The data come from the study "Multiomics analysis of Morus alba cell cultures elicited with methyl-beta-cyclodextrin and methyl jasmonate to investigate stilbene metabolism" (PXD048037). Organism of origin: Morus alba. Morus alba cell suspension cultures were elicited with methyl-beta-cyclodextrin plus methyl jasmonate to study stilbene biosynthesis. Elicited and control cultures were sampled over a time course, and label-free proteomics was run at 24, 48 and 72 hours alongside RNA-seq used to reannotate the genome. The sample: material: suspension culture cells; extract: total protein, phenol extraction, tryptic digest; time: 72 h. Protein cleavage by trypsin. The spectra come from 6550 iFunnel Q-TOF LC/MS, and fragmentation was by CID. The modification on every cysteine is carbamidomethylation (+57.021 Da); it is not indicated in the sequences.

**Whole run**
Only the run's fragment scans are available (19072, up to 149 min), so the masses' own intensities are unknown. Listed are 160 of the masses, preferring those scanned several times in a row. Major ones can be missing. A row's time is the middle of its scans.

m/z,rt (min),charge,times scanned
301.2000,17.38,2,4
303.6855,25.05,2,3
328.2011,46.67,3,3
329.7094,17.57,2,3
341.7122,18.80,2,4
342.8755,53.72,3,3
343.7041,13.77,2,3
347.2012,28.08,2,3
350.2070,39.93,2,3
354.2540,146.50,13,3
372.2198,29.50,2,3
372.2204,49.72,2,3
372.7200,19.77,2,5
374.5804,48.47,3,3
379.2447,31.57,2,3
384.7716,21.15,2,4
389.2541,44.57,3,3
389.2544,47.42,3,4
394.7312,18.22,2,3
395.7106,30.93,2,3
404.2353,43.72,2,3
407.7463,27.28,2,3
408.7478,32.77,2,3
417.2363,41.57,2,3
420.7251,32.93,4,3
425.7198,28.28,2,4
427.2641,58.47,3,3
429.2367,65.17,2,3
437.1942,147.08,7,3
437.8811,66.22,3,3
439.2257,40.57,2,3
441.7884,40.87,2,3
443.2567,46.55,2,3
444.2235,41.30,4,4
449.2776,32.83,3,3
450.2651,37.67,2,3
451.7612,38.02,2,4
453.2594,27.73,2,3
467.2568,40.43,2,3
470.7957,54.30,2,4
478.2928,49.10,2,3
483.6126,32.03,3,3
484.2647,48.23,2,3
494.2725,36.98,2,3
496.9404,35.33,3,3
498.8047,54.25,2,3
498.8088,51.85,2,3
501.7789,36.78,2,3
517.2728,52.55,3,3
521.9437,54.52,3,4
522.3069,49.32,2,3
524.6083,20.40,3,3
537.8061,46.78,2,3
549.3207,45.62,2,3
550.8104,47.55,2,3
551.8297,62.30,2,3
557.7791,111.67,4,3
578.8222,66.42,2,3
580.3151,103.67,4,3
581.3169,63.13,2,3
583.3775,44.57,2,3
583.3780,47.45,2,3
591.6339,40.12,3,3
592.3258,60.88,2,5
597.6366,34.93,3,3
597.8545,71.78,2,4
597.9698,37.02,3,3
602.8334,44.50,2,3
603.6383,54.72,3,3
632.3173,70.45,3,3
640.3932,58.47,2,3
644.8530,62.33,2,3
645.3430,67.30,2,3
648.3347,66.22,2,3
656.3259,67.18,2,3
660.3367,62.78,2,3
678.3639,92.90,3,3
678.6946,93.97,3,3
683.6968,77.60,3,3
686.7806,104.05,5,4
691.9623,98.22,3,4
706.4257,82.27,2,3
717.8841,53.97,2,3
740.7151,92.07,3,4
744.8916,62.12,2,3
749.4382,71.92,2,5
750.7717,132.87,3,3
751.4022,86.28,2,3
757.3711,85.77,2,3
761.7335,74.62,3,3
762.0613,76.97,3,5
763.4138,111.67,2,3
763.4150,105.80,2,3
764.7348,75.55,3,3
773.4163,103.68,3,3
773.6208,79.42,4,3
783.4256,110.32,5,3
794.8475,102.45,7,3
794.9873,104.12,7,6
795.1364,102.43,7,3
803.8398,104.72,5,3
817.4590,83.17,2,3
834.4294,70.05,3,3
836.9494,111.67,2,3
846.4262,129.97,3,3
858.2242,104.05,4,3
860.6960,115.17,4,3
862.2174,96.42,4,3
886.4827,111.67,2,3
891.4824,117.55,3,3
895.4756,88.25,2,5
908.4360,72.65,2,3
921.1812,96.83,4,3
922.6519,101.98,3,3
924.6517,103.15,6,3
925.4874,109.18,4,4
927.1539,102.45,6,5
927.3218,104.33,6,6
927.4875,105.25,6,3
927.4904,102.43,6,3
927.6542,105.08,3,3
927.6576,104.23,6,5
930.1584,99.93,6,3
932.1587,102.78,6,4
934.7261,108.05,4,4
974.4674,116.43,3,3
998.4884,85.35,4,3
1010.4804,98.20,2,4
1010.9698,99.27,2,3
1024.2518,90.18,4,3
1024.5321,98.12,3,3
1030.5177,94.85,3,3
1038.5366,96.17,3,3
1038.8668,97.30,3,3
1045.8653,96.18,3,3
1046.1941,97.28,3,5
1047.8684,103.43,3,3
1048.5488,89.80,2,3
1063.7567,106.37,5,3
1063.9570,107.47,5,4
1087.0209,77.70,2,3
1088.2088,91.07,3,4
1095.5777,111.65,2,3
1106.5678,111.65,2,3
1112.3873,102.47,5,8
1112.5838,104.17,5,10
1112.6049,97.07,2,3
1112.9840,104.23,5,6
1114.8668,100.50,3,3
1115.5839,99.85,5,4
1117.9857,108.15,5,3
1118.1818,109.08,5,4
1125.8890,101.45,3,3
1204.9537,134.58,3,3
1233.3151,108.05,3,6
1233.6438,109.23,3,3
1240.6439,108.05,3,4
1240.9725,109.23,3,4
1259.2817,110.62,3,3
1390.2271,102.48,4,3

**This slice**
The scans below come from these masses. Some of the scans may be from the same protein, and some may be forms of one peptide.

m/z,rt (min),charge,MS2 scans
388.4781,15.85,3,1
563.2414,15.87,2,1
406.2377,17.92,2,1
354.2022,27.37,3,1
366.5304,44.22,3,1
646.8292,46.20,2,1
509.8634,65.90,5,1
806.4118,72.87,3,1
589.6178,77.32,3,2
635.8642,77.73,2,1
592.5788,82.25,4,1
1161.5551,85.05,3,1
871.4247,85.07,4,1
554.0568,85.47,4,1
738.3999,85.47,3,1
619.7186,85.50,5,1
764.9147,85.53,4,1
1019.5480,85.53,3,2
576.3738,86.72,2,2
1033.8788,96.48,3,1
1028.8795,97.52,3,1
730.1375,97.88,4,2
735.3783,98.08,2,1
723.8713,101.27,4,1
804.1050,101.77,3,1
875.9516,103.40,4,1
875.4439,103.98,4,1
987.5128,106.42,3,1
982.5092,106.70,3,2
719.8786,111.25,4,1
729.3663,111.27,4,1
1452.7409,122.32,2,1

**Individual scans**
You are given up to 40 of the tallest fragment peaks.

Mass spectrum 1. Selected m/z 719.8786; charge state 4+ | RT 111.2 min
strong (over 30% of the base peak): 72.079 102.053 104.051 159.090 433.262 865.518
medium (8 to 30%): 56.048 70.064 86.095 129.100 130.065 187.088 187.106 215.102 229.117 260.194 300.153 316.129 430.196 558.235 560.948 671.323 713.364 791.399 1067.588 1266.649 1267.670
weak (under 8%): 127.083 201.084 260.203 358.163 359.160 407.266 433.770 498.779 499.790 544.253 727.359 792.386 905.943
Best candidate: VDVDELKPVAAEWEVEAMPTFLFLK
Chance of being right: 0.90
Protein: Thioredoxin H-type 1 (L484_021898, W9S3Z3, Morus notabilis)
Assignments:
- 70.064: P immonium
- 72.079: V immonium
- 86.095: L/I immonium
- 102.053: E immonium
- 104.051: M immonium
- 129.100: y1-H2O
- 159.090: W immonium
- 187.106: a2
- 201.084: internal-AE
- 215.102: b2
- 229.117: internal-EV
- 260.194: y2
- 300.153: internal-VEA
- 316.129: internal-EW
- 407.266: y3
- 433.262: y7++
- 498.779: y8++
- 558.235: b5
- 671.323: b6
- 791.399: b14++
- 865.518: y7
- 905.943: y15++
- 1067.588: y9
- 1266.649: b12

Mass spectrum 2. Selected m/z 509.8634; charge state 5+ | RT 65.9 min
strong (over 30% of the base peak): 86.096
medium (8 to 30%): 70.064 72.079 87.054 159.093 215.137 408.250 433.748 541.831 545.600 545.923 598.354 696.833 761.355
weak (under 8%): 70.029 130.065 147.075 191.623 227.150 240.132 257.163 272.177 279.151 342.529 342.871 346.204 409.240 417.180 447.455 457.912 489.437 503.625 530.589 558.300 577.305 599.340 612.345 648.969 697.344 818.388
Best candidate: KQAVANLWIEVEAHHFDPNAQK
Chance of being right: 0.90
Protein: glutathione transferase (L484_009075, W9QWQ9, Morus notabilis)
Assignments:
- 70.064: P immonium
- 72.079: V immonium
- 86.096: L/I immonium
- 87.054: N immonium
- 159.093: W immonium
- 240.132: b2-NH3
- 257.163: b2
- 346.204: y3
- 545.600: y14+++
- 612.345: b6
- 696.833: y12++
- 761.355: y13++

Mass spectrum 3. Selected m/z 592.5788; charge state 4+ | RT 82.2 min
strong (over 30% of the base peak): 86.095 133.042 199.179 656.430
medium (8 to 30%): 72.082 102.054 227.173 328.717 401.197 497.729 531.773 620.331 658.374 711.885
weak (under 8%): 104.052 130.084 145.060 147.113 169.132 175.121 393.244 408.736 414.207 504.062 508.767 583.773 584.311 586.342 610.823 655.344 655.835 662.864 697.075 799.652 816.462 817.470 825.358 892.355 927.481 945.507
Best candidate: LIMGSVSNHVISLAECPVTIVK
Chance of being right: 0.90
Protein: UspA domain-containing protein (L484_023651, W9RS34, Morus notabilis)
Assignments:
- 72.082: V immonium
- 86.095: L/I immonium
- 102.054: E immonium
- 104.052: M immonium
- 130.084: y1-NH3
- 133.042: C(cam) immonium
- 145.060: internal-GS
- 147.113: y1
- 199.179: a2
- 227.173: b2
- 328.717: y6++
- 408.736: y7++
- 508.767: y9++
- 610.823: b12-H2O++
- 656.430: y6
- 711.885: b14++
- 816.462: y7
- 817.470: y7 M+1
- 927.481: y8-H2O
- 945.507: y8

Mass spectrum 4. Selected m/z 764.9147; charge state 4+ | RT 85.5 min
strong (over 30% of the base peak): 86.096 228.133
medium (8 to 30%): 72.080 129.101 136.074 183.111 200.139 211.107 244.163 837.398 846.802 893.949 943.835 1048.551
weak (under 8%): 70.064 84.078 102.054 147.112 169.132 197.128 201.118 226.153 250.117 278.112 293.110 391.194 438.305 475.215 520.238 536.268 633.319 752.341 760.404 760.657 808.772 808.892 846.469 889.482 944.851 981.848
Best candidate: LNYELTVKPVILGLETDHSVVAEYEPK
Chance of being right: 0.99
Protein: glutathione transferase (L484_009075, W9QWQ9, Morus notabilis)
Assignments:
- 70.064: P immonium
- 72.080: V immonium
- 86.096: L/I immonium
- 102.054: E immonium
- 129.101: y1-H2O
- 136.074: Y immonium
- 147.112: y1
- 169.132: internal-PV-CO
- 197.128: internal-PV
- 200.139: a2
- 211.107: b2-NH3
- 226.153: y2-H2O
- 228.133: b2
- 244.163: y2
- 250.117: internal-NY-CO
- 278.112: internal-NY
- 293.110: internal-YE
- 391.194: b3
- 438.305: internal-KPVI
- 520.238: b4
- 536.268: y4
- 633.319: b5
- 752.341: y13++
- 760.404: precursor-H2O++++
- 760.657: precursor-NH3++++
- 808.772: y22+++
- 808.892: y14++
- 837.398: y15++
- 846.469: y23+++
- 846.802: y23+++ M+1
- 889.482: y24+++
- 893.949: y16++
- 943.835: y25+++
- 981.848: y26+++
- 1048.551: y19++

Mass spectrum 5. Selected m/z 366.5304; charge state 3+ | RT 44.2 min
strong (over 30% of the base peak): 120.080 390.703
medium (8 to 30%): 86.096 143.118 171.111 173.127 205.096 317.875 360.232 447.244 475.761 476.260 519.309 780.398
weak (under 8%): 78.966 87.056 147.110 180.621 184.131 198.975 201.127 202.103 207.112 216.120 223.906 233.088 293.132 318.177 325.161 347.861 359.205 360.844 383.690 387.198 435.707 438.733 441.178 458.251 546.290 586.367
Best candidate: FGISFADGKR
Chance of being right: 0.99
Protein: NADP-dependent oxidoreductase domain-containing protein (L484_021750, W9RWG0, Morus notabilis)
Assignments:
- 86.096: L/I immonium
- 120.080: F immonium
- 143.118: internal-GI-CO
- 171.111: internal-GI
- 180.621: y3++
- 205.096: b2
- 318.177: b3
- 360.232: y3
- 387.198: b4-H2O
- 390.703: y7++
- 438.733: y8-NH3++
- 447.244: y8++
- 475.761: y9++
- 476.260: y9++ M+1
- 546.290: y5
- 780.398: y7

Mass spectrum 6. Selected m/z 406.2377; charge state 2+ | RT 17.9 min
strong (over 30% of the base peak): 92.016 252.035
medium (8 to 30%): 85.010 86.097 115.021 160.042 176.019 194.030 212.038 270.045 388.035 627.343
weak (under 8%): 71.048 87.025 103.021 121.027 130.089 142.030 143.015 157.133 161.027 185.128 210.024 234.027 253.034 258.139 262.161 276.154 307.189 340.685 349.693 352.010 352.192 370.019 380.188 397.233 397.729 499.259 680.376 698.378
Best candidate: no reliable match

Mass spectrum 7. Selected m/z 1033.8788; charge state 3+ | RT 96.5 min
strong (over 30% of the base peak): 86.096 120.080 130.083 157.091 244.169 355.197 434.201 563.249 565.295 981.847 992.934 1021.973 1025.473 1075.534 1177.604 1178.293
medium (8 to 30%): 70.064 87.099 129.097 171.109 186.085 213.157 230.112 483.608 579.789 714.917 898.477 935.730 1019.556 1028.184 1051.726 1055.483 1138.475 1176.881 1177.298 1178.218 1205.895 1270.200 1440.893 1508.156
Best candidate: (carb)-LNYELTVKPVILGLETDHSVVAEYEPK
Chance of being right: 0.30
Protein: glutathione transferase (L484_009075, W9QWQ9, Morus notabilis), if the peptide is right
Assignments:
- 70.064: P immonium
- 86.096: L/I immonium
- 244.169: y2
- 355.197: y3-H2O
- 434.201: b3
- 563.249: b4
- 579.789: y10++
- 981.847: y26+++

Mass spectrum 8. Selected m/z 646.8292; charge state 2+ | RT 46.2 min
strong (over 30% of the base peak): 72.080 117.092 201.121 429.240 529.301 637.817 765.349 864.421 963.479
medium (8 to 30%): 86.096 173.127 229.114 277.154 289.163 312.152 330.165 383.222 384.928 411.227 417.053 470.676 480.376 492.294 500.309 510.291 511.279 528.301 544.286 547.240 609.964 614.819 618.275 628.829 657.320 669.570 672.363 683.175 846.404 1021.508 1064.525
Best candidate: EVTVVFAEENR
Chance of being right: 0.99
Protein: Serine/arginine-rich splicing factor 10 (L484_002329, W9R5E2, Morus notabilis)
Assignments:
- 72.080: V immonium
- 201.121: a2
- 229.114: b2
- 289.163: y2
- 312.152: b3-H2O
- 330.165: b3
- 411.227: b4-H2O
- 429.240: b4
- 500.309: a5
- 510.291: b5-H2O
- 528.301: b5
- 547.240: y4
- 618.275: y5
- 637.817: precursor-H2O++
- 765.349: y6
- 846.404: y7-H2O
- 864.421: y7
- 963.479: y8
- 1064.525: y9

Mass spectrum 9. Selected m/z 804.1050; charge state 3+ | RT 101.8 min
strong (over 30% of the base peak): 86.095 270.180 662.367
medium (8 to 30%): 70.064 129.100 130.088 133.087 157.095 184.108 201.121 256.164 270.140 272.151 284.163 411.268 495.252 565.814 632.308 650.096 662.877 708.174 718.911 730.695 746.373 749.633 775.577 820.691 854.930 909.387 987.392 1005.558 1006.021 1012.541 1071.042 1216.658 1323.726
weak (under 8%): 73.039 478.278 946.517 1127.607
Best candidate: no confident match

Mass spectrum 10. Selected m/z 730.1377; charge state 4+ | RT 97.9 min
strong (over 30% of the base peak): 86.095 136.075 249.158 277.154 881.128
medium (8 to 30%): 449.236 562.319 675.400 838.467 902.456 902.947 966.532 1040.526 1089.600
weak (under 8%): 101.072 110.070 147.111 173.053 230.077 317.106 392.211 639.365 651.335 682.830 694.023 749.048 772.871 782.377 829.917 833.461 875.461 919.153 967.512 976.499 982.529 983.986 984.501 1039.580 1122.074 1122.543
Best candidate: YLGGDSFTLADLHHLPTIQYLLGSSAK
Chance of being right: 0.90
Protein: glutathione transferase (L484_009075, W9QWQ9, Morus notabilis)
Assignments:
- 86.095: L/I immonium
- 101.072: Q immonium
- 110.070: H immonium
- 136.075: Y immonium
- 147.111: y1
- 230.077: internal-GGD
- 249.158: a2
- 277.154: b2
- 392.211: y4
- 449.236: y5
- 562.319: y6
- 639.365: y12++
- 651.335: b18+++
- 675.400: y7
- 694.023: b19+++
- 838.467: y8
- 881.128: y25+++
- 966.532: y9
- 976.499: b18++
- 982.529: y18++
- 1040.526: b19++
- 1089.600: y20++
- 1122.074: b20++

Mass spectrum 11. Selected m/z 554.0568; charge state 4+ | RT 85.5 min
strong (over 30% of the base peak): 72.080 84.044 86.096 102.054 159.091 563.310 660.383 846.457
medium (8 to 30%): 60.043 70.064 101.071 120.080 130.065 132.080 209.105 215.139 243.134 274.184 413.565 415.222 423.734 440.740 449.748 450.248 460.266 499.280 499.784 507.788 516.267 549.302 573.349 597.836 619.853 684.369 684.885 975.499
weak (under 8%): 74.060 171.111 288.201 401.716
Best candidate: AHAVHPITAVQLEWSLWVR
Chance of being right: 0.99
Protein: NADP-dependent oxidoreductase domain-containing protein (L484_021750, W9RWG0, Morus notabilis)
Assignments:
- 60.043: S immonium
- 70.064: P immonium
- 72.080: V immonium
- 74.060: T immonium
- 84.044: E-H2O immonium
- 86.096: L/I immonium
- 101.071: Q immonium
- 102.054: E immonium
- 159.091: W immonium
- 171.111: internal-AV
- 209.105: b2
- 215.139: internal-IT
- 243.134: internal-LE
- 274.184: y2
- 413.565: b12+++
- 415.222: y6-NH3++
- 423.734: y6++
- 440.740: b9-H2O++
- 449.748: b9++
- 460.266: y3
- 499.280: b10++
- 516.267: b5
- 563.310: b11++
- 573.349: y4
- 619.853: b12++
- 660.383: y5
- 684.369: b13++
- 846.457: y6
- 975.499: y7

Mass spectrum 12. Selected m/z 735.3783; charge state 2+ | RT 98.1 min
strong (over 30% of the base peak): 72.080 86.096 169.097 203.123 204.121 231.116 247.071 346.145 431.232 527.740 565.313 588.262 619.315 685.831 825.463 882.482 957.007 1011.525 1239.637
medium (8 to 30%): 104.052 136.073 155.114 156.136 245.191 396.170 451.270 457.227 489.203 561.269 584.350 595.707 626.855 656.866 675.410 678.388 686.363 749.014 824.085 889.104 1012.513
Best candidate: VMDLEGFLNYIR
Chance of being right: 0.75
Assignments:
- 72.080: V immonium
- 86.096: L/I immonium
- 104.052: M immonium
- 136.073: Y immonium
- 203.123: a2
- 231.116: b2
- 346.145: b3
- 451.270: y3
- 489.203: internal-MDLE
- 565.313: y4
- 588.262: b5
- 678.388: y5
- 685.831: y11++
- 825.463: y6
- 882.482: y7
- 1011.525: y8
- 1239.637: y10

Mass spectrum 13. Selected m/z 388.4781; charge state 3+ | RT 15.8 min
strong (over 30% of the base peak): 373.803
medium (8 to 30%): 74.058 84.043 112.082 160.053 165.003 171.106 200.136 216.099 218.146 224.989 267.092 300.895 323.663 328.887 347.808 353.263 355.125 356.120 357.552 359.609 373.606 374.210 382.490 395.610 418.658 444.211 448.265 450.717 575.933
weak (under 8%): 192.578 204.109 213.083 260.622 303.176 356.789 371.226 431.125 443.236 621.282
Best candidate: TNCNFDAAGR with a calcium ion in place of two protons (+37.947 Da) (unlocalised)
Chance of being right: 0.40
Protein: Osmotin (V5XVK5, Morus alba), if the peptide is right
Assignments:
- 216.099: b2
- 303.176: y3
- 374.210: y4

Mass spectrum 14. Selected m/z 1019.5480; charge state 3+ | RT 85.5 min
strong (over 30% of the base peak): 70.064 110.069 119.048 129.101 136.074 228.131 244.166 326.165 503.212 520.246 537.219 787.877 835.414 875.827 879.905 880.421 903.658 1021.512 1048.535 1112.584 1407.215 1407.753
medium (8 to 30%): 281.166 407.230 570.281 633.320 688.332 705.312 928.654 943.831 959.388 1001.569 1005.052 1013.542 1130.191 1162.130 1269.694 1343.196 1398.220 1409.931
Same neutral mass as scan 4, in a different charge state and at about the same time. The peaks in common include that scan's b2, b4, b5, y2, y19++ and y25+++.
Best candidate: LNYELTVKPVILGLETDHSVVAEYEPK
Chance of being right: 0.90
Protein: glutathione transferase (L484_009075, W9QWQ9, Morus notabilis)
Assignments:
- 70.064: P immonium
- 110.069: H immonium
- 129.101: y1-H2O
- 136.074: Y immonium
- 228.131: b2
- 244.166: y2
- 503.212: b4-NH3
- 520.246: b4
- 633.320: b5
- 835.414: y7
- 943.831: y25+++
- 1013.542: precursor-H2O+++
- 1021.512: y9
- 1048.535: y19++
- 1112.584: y20++
- 1162.130: y21++
- 1398.220: b25-H2O++
- 1407.215: b25++

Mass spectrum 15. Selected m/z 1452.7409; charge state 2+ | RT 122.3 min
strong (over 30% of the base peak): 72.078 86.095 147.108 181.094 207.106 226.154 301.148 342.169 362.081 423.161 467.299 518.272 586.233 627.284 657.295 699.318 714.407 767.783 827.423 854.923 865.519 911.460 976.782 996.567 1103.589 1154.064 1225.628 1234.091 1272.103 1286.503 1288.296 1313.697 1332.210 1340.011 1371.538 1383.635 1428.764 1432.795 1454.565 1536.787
Best candidate: (fo)-VDVDELKPVAAEWEVEAMPTFLFLK
Chance of being right: 0.35
Protein: Thioredoxin H-type 1 (L484_021898, W9S3Z3, Morus notabilis), if the peptide is right
Assignments:
- 72.078: V immonium
- 86.095: L/I immonium
- 342.169: b3
- 586.233: b5
- 699.318: b6
- 827.423: b7
- 854.923: b15++
- 865.519: y7
- 996.567: y8
- 1103.589: y19++

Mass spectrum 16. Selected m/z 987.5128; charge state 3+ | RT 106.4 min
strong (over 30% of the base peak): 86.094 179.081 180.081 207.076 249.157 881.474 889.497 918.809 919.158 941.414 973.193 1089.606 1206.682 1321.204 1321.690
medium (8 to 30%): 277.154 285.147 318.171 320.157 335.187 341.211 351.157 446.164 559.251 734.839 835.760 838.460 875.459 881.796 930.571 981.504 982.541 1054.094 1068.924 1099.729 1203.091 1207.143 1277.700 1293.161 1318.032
Best candidate: (carb)-YLGGDSFTLADLHHLPTIQYLLGSSAK
Chance of being right: 0.35
Protein: glutathione transferase (L484_009075, W9QWQ9, Morus notabilis), if the peptide is right
Assignments:
- 86.094: L/I immonium
- 179.081: a1
- 207.076: b1
- 320.157: b2
- 838.460: y8
- 889.497: y16++
- 981.504: precursor-H2O+++
- 982.541: y18++
- 1089.606: y20++
- 1277.700: y12
- 1321.204: y25++

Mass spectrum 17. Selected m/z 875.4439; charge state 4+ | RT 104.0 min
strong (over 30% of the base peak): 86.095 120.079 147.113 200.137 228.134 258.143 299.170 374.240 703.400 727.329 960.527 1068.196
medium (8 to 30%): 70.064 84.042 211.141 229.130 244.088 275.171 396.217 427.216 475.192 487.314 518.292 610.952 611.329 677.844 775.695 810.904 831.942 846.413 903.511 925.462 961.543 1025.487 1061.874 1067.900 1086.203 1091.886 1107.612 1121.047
Best candidate: NLAPISEGGGEPPKGSLGWAIDMNFGSLESLVQK
Chance of being right: 0.90
Protein: Superoxide dismutase (L484_011225, W9RUJ9, Morus notabilis)
Assignments:
- 70.064: P immonium
- 86.095: L/I immonium
- 120.079: F immonium
- 147.113: y1
- 200.137: a2
- 228.134: b2
- 258.143: y2-NH3
- 275.171: y2
- 299.170: b3
- 374.240: y3
- 396.217: b4
- 427.216: internal-PISE
- 487.314: y4
- 611.329: y11++
- 703.400: y6
- 903.511: y8
- 925.462: y27+++
- 960.527: y9
- 1025.487: b11
- 1107.612: y10

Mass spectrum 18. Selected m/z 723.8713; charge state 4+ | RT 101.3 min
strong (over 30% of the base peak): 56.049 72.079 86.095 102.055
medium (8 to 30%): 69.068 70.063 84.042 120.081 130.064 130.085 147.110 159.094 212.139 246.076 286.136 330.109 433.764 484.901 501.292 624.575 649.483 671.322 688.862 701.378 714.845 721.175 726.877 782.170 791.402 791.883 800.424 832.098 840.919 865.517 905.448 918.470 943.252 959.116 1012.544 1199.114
Compared with scan 1, this peptide measures about 15.97 Da heavier. The peaks in common include that scan's b6, b14++ and y7.
Best candidate: VDVDELKPVAAEWEVEAM(ox)PTFLFLK
Chance of being right: 0.90
Protein: Thioredoxin H-type 1 (L484_021898, W9S3Z3, Morus notabilis)
Assignments:
- 70.063: P immonium
- 72.079: V immonium
- 86.095: L/I immonium
- 102.055: E immonium
- 120.081: F immonium
- 130.085: y1-NH3
- 147.110: y1
- 159.094: W immonium
- 671.322: b6
- 726.877: b13++
- 791.402: b14++
- 840.919: b15++
- 865.517: y7
- 905.448: b16++
- 1012.544: y8

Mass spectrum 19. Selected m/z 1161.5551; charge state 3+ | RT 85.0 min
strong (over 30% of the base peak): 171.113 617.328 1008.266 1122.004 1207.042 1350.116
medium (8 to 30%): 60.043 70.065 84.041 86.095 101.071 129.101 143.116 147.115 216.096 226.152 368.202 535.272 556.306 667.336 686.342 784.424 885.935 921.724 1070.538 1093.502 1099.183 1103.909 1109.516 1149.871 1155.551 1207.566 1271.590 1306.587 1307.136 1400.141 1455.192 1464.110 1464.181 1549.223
Best candidate: LGSQGLEVSAQGLGCMGM(ox)SAFYGPPKPEPEMIK
Chance of being right: 0.45
Lower-ranked matches: LGSQGLEVSAQGLGCM(ox)GMSAFYGPPKPEPEMIK [0.45]
Too few site-determining ions to place the modification firmly.
Protein: NADP-dependent oxidoreductase domain-containing protein (L484_021750, W9RWG0, Morus notabilis)
Assignments under the best match:
- 60.043: S immonium
- 70.065: P immonium
- 86.095: L/I immonium
- 101.071: Q immonium
- 129.101: y1-H2O
- 143.116: a2
- 147.115: y1
- 171.113: b2
- 216.096: internal-SQ
- 226.152: internal-PK
- 556.306: b6
- 617.328: y5
- 667.336: b7-H2O
- 784.424: b8
- 1070.538: b11
- 1093.502: y19++
- 1122.004: y20++
- 1155.551: precursor-H2O+++
- 1207.042: y22++
- 1306.587: y24++
- 1350.116: y25++
- 1455.192: y27-H2O++
- 1464.181: y27++
- 1549.223: y29++

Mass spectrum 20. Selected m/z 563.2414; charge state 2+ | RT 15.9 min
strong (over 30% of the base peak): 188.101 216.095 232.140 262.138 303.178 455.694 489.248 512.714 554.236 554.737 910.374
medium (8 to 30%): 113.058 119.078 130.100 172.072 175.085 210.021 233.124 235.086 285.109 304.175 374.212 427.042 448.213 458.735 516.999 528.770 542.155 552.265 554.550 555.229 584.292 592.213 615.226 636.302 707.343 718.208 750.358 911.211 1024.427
Best candidate: TNCNFDAAGR
Chance of being right: 0.99
Protein: Osmotin (V5XVK5, Morus alba)
Assignments:
- 188.101: a2
- 216.095: b2
- 232.140: y2
- 303.178: y3
- 374.212: y4
- 455.694: y8++
- 489.248: y5
- 512.714: y9++
- 554.236: precursor-H2O++
- 554.737: precursor-NH3++
- 636.302: y6
- 750.358: y7
- 910.374: y8
- 1024.427: y9

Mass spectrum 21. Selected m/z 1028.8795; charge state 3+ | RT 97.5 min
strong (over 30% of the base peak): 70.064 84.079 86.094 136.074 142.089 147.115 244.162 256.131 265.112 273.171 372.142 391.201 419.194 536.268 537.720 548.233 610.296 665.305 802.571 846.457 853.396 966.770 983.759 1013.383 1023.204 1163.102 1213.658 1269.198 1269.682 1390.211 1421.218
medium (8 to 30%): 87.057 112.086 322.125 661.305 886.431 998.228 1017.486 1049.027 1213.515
Best candidate: (fo)-LNYELTVKPVILGLETDHSVVAEYEPK
Chance of being right: 0.40
Protein: glutathione transferase (L484_009075, W9QWQ9, Morus notabilis), if the peptide is right
Assignments:
- 70.064: P immonium
- 86.094: L/I immonium
- 136.074: Y immonium
- 142.089: b1
- 147.115: y1
- 244.162: y2
- 256.131: b2
- 391.201: a3
- 419.194: b3
- 536.268: y4
- 548.233: b4
- 665.305: y5
- 1023.204: precursor-NH3+++
- 1269.198: y23++
- 1421.218: b25++

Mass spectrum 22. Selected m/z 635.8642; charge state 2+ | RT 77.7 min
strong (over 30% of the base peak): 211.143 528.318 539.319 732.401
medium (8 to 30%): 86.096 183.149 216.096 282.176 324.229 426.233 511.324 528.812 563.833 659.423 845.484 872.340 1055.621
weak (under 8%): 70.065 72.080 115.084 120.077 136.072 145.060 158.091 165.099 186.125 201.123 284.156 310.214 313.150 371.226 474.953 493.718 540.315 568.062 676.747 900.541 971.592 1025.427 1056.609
Best candidate: SGAPLIPLAEFR
Chance of being right: 0.90
Protein: UspA domain-containing protein (L484_023651, W9RS34, Morus notabilis)
Assignments:
- 70.065: P immonium
- 86.096: L/I immonium
- 145.060: b2
- 158.091: y1-NH3
- 183.149: internal-PL-CO
- 211.143: internal-PL
- 216.096: b3
- 313.150: b4
- 324.229: internal-PLI
- 426.233: b5
- 511.324: a6
- 528.318: y9++
- 539.319: b6
- 563.833: y10++
- 732.401: y6
- 845.484: y7
- 1055.621: y9

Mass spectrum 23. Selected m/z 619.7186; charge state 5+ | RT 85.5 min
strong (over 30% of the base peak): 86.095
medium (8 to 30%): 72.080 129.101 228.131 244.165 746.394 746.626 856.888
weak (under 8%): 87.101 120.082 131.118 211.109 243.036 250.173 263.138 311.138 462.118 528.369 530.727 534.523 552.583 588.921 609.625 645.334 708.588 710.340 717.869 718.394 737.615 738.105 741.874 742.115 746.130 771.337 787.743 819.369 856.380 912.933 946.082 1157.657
Best candidate: LNYELTVKPVILGLETDHSVVAEYEPK + a calcium ion in place of two protons (+37.947 Da) (site open)
Chance of being right: 0.40
Protein: glutathione transferase (L484_009075, W9QWQ9, Morus notabilis), if the peptide is right
Assignments:
- 72.080: V immonium
- 86.095: L/I immonium
- 129.101: y1-H2O
- 211.109: b2-NH3
- 228.131: b2
- 244.165: y2
- 771.337: y13++
- 787.743: y21+++
- 819.369: y14-NH3++
- 856.380: y15++
- 856.888: y15++ M+1
- 912.933: y16++
- 1157.657: b10

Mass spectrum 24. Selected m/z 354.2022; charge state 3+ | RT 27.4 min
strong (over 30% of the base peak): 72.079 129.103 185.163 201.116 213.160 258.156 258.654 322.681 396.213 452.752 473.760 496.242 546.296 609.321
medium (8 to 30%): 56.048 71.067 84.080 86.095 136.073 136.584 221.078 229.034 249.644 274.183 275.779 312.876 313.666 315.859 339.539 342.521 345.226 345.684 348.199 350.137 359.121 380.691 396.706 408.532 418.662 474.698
Best candidate: K(fo)LFESRPR
Chance of being right: 0.45
Lower-ranked matches: (fo)-KLFESRPR [0.10]
Too few site-determining ions to place the modification firmly.
Protein: glutathione transferase (L484_009075, W9QWQ9, Morus notabilis), if the peptide is right
Assignments under the best match:
- 86.095: L/I immonium
- 129.103: a1
- 249.644: y4-NH3++
- 258.156: y4++
- 313.666: y5-H2O++
- 322.681: y5++
- 348.199: precursor-H2O+++
- 396.213: y6++
- 452.752: y7++
- 546.296: b4

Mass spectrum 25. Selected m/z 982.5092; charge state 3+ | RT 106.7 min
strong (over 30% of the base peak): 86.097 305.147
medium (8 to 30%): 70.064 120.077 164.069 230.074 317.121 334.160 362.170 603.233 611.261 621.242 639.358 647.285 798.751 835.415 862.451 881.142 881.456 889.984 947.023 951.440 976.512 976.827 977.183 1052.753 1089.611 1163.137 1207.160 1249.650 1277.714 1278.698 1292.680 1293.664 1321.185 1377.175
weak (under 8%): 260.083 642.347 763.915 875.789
Best candidate: (fo)-YLGGDSFTLADLHHLPTIQYLLGSSAK
Chance of being right: 0.35
Protein: glutathione transferase (L484_009075, W9QWQ9, Morus notabilis), if the peptide is right
Assignments:
- 70.064: P immonium
- 86.097: L/I immonium
- 164.069: a1
- 305.147: b2
- 362.170: b3
- 603.233: b6-H2O
- 621.242: b6
- 639.358: y12++
- 947.023: y17++
- 976.512: precursor-H2O+++
- 976.827: precursor-NH3+++
- 1089.611: y20++
- 1163.137: y21++
- 1277.714: y12
- 1292.680: y24++
- 1321.185: b24++

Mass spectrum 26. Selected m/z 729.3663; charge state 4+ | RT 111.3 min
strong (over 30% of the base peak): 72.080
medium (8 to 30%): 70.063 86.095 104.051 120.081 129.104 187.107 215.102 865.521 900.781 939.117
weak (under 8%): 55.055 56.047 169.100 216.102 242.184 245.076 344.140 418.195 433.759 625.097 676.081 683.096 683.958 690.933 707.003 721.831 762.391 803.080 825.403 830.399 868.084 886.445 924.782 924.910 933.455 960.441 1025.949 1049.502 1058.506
Best candidate: no confident match

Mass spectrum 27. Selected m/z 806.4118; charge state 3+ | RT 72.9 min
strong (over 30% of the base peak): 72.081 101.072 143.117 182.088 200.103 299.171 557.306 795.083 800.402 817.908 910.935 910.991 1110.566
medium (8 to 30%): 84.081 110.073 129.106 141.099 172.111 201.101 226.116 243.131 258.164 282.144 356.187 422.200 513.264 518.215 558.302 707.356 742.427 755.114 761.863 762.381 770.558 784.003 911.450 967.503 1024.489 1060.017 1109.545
Best candidate: QAVANLWIEVEAHHFDPNAQK
Chance of being right: 0.90
Protein: glutathione transferase (L484_009075, W9QWQ9, Morus notabilis)
Assignments:
- 72.081: V immonium
- 84.081: K-NH3 immonium
- 101.072: a1
- 110.073: H immonium
- 172.111: a2
- 200.103: b2
- 243.131: internal-IE
- 282.144: b3-NH3
- 299.171: b3
- 557.306: y5
- 800.402: precursor-H2O+++
- 817.908: y14++
- 910.935: y15++
- 1024.489: y17++
- 1060.017: y18++
- 1109.545: y19++

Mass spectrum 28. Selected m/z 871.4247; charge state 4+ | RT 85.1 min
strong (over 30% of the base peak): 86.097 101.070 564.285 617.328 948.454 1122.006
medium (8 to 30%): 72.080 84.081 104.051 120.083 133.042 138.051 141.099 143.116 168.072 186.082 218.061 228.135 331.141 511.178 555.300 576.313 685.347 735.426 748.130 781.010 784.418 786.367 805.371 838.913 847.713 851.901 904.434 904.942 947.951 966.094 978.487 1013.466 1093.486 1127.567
Best candidate: LGSQGLEVSAQGLGCMGM(ox)SAFYGPPKPEPEMIK
Chance of being right: 0.80
Protein: NADP-dependent oxidoreductase domain-containing protein (L484_021750, W9RWG0, Morus notabilis), if the peptide is right
Assignments:
- 72.080: V immonium
- 84.081: K-NH3 immonium
- 86.097: L/I immonium
- 101.070: Q immonium
- 104.051: M immonium
- 120.083: F immonium
- 133.042: C(cam) immonium
- 143.116: a2
- 228.135: internal-GLG
- 331.141: internal-LGC
- 564.285: y15+++
- 617.328: y5
- 685.347: b7
- 784.418: b8
- 847.713: y23+++
- 947.951: y17++
- 948.454: y17++ M+1
- 1013.466: y18++
- 1093.486: y19++
- 1122.006: y20++
- 1127.567: b12

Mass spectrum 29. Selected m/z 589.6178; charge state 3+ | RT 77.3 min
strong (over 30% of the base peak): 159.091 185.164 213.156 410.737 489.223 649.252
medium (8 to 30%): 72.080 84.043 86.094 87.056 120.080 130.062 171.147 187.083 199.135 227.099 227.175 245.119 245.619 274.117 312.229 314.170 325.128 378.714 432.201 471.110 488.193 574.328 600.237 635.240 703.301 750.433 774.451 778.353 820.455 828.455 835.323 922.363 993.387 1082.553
Best candidate: LVVVDFTASWCGPCR
Chance of being right: 0.99
Protein: Thioredoxin H-type 1 (L484_021898, W9S3Z3, Morus notabilis)
Assignments:
- 72.080: V immonium
- 86.094: L/I immonium
- 120.080: F immonium
- 159.091: W immonium
- 185.164: a2
- 213.156: b2
- 245.119: y4++
- 274.117: internal-SW
- 312.229: b3
- 314.170: internal-VVD
- 325.128: y5++
- 432.201: y3
- 488.193: y8-H2O++
- 489.223: y4
- 649.252: y5
- 774.451: b7
- 835.323: y6
- 922.363: y7
- 993.387: y8

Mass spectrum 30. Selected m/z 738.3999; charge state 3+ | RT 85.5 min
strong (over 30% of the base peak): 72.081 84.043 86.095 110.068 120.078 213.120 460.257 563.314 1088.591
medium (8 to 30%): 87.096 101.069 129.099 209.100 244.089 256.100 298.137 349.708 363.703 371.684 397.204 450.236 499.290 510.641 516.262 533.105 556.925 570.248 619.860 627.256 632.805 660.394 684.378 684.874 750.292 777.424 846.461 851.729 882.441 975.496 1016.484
The same neutral mass as scan 11, at another charge and at about the same time. Recurring here: that scan's b5, b10++, b11++, b12++, b13++, y5, y6 and y7.
Best candidate: AHAVHPITAVQLEWSLWVR
Chance of being right: 0.90
Protein: NADP-dependent oxidoreductase domain-containing protein (L484_021750, W9RWG0, Morus notabilis)
Assignments:
- 72.081: V immonium
- 86.095: L/I immonium
- 110.068: H immonium
- 209.100: b2
- 363.703: b7++
- 499.290: b10++
- 516.262: b5
- 563.314: b11++
- 619.860: b12++
- 660.394: y5
- 684.378: b13++
- 684.874: y11-H2O++
- 777.424: b14++
- 846.461: y6
- 975.496: y7
- 1088.591: y8

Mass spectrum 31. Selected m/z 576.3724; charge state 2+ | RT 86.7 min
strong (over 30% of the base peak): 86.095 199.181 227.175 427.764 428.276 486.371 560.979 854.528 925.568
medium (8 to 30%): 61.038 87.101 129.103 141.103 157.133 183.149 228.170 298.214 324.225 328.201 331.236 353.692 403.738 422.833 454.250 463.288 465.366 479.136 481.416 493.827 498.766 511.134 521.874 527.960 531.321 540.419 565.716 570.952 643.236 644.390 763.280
Best candidate: LIAPILAELAK
Chance of being right: 0.98
Protein: Thioredoxin H-type 1 (L484_021898, W9S3Z3, Morus notabilis)
Assignments:
- 86.095: L/I immonium
- 129.103: y1-H2O
- 199.181: a2
- 227.175: b2
- 298.214: b3
- 324.225: internal-PIL
- 331.236: y3
- 427.764: y8++
- 463.288: y9++
- 531.321: y5
- 644.390: y6
- 854.528: y8
- 925.568: y9

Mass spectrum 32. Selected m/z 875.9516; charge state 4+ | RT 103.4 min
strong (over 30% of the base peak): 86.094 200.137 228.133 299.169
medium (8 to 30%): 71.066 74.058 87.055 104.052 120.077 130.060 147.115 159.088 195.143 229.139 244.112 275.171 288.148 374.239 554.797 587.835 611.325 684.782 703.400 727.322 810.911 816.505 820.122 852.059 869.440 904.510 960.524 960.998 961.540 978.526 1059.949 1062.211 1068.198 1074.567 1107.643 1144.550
Best candidate: NLAPISEGGGEPPKGSLGWAIDMNFGSLESLVQK at M+2
Chance of being right: 0.60
Protein: Superoxide dismutase (L484_011225, W9RUJ9, Morus notabilis), if the peptide is right
Assignments:
- 86.094: L/I immonium
- 87.055: a1
- 104.052: M immonium
- 147.115: y1
- 200.137: a2
- 228.133: b2
- 275.171: y2
- 299.169: b3
- 374.239: y3
- 611.325: y11++
- 703.400: y6
- 960.524: y9

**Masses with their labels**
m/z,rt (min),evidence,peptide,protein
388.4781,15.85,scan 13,"TNCNFDAAGR plus a calcium ion in place of two protons (+37.947 Da), site not determined (only a guess)","Osmotin (V5XVK5), if the peptide is right"
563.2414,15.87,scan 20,TNCNFDAAGR,Osmotin (V5XVK5)
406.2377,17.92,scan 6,unassigned,-
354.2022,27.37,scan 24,K(fo)LFESRPR (only a guess),"glutathione transferase (W9QWQ9), if the peptide is right"
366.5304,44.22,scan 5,FGISFADGKR,NADP-dependent oxidoreductase domain-containing protein (W9RWG0)
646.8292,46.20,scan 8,EVTVVFAEENR,Serine/arginine-rich splicing factor 10 (W9R5E2)
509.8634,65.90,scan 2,KQAVANLWIEVEAHHFDPNAQK,glutathione transferase (W9QWQ9)
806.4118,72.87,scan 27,QAVANLWIEVEAHHFDPNAQK,glutathione transferase (W9QWQ9)
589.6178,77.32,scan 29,LVVVDFTASWCGPCR,Thioredoxin H-type 1 (W9S3Z3)
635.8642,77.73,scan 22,SGAPLIPLAEFR,UspA domain-containing protein (W9RS34)
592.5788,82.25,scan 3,LIMGSVSNHVISLAECPVTIVK,UspA domain-containing protein (W9RS34)
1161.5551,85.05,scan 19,LGSQGLEVSAQGLGCMGM(ox)SAFYGPPKPEPEMIK (site uncertain),NADP-dependent oxidoreductase domain-containing protein (W9RWG0)
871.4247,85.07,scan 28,LGSQGLEVSAQGLGCMGM(ox)SAFYGPPKPEPEMIK (uncertain),"NADP-dependent oxidoreductase domain-containing protein (W9RWG0), if the peptide is right"
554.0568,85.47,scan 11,AHAVHPITAVQLEWSLWVR,NADP-dependent oxidoreductase domain-containing protein (W9RWG0)
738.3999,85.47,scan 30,AHAVHPITAVQLEWSLWVR,NADP-dependent oxidoreductase domain-containing protein (W9RWG0)
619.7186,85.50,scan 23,"LNYELTVKPVILGLETDHSVVAEYEPK and a calcium ion in place of two protons (+37.947 Da), position not fixed by the fragments (only a guess)","glutathione transferase (W9QWQ9), if the peptide is right"
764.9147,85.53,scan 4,LNYELTVKPVILGLETDHSVVAEYEPK,glutathione transferase (W9QWQ9)
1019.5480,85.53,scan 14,LNYELTVKPVILGLETDHSVVAEYEPK,glutathione transferase (W9QWQ9)
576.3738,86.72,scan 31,LIAPILAELAK,Thioredoxin H-type 1 (W9S3Z3)
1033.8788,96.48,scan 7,(carb)-LNYELTVKPVILGLETDHSVVAEYEPK (only a guess),"glutathione transferase (W9QWQ9), if the peptide is right"
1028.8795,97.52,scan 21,(fo)-LNYELTVKPVILGLETDHSVVAEYEPK (only a guess),"glutathione transferase (W9QWQ9), if the peptide is right"
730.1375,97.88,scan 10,YLGGDSFTLADLHHLPTIQYLLGSSAK,glutathione transferase (W9QWQ9)
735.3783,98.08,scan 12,VMDLEGFLNYIR (uncertain),-
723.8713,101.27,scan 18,VDVDELKPVAAEWEVEAM(ox)PTFLFLK,Thioredoxin H-type 1 (W9S3Z3)
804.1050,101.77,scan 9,unassigned,-
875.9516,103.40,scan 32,NLAPISEGGGEPPKGSLGWAIDMNFGSLESLVQK at M+2 (uncertain),"Superoxide dismutase (W9RUJ9), if the peptide is right"
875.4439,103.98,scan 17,NLAPISEGGGEPPKGSLGWAIDMNFGSLESLVQK,Superoxide dismutase (W9RUJ9)
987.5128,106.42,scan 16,(carb)-YLGGDSFTLADLHHLPTIQYLLGSSAK (only a guess),"glutathione transferase (W9QWQ9), if the peptide is right"
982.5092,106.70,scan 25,(fo)-YLGGDSFTLADLHHLPTIQYLLGSSAK (only a guess),"glutathione transferase (W9QWQ9), if the peptide is right"
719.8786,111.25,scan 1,VDVDELKPVAAEWEVEAMPTFLFLK,Thioredoxin H-type 1 (W9S3Z3)
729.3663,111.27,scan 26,unassigned,-
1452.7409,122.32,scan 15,(fo)-VDVDELKPVAAEWEVEAMPTFLFLK (only a guess),"Thioredoxin H-type 1 (W9S3Z3), if the peptide is right"

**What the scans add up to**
- Scans 1, 18, 29 and 31: 3 peptides of Thioredoxin H-type 1 (L484_021898, W9S3Z3, Morus notabilis). These scans cover residues 88-113 and 123-147 of its 174 residues. Scan 15 may belong here too.
- Scans 2, 4, 10, 14 and 27: 4 peptides of glutathione transferase (L484_009075, W9QWQ9, Morus notabilis). These scans cover residues 93-141 and 158-184 of its 223 residues. Scans 7, 16, 21, 23, 24 and 25 may belong here too.
- Scans 3 and 22: 2 peptides of UspA domain-containing protein (L484_023651, W9RS34, Morus notabilis). These scans cover residues 56-67 and 136-157 of its 164 residues.
- Scans 5, 11, 19 and 30: 3 peptides of NADP-dependent oxidoreductase domain-containing protein (L484_021750, W9RWG0, Morus notabilis). These scans cover residues 9-41, 87-96 and 194-212 of its 369 residues. Scan 28 may belong here too.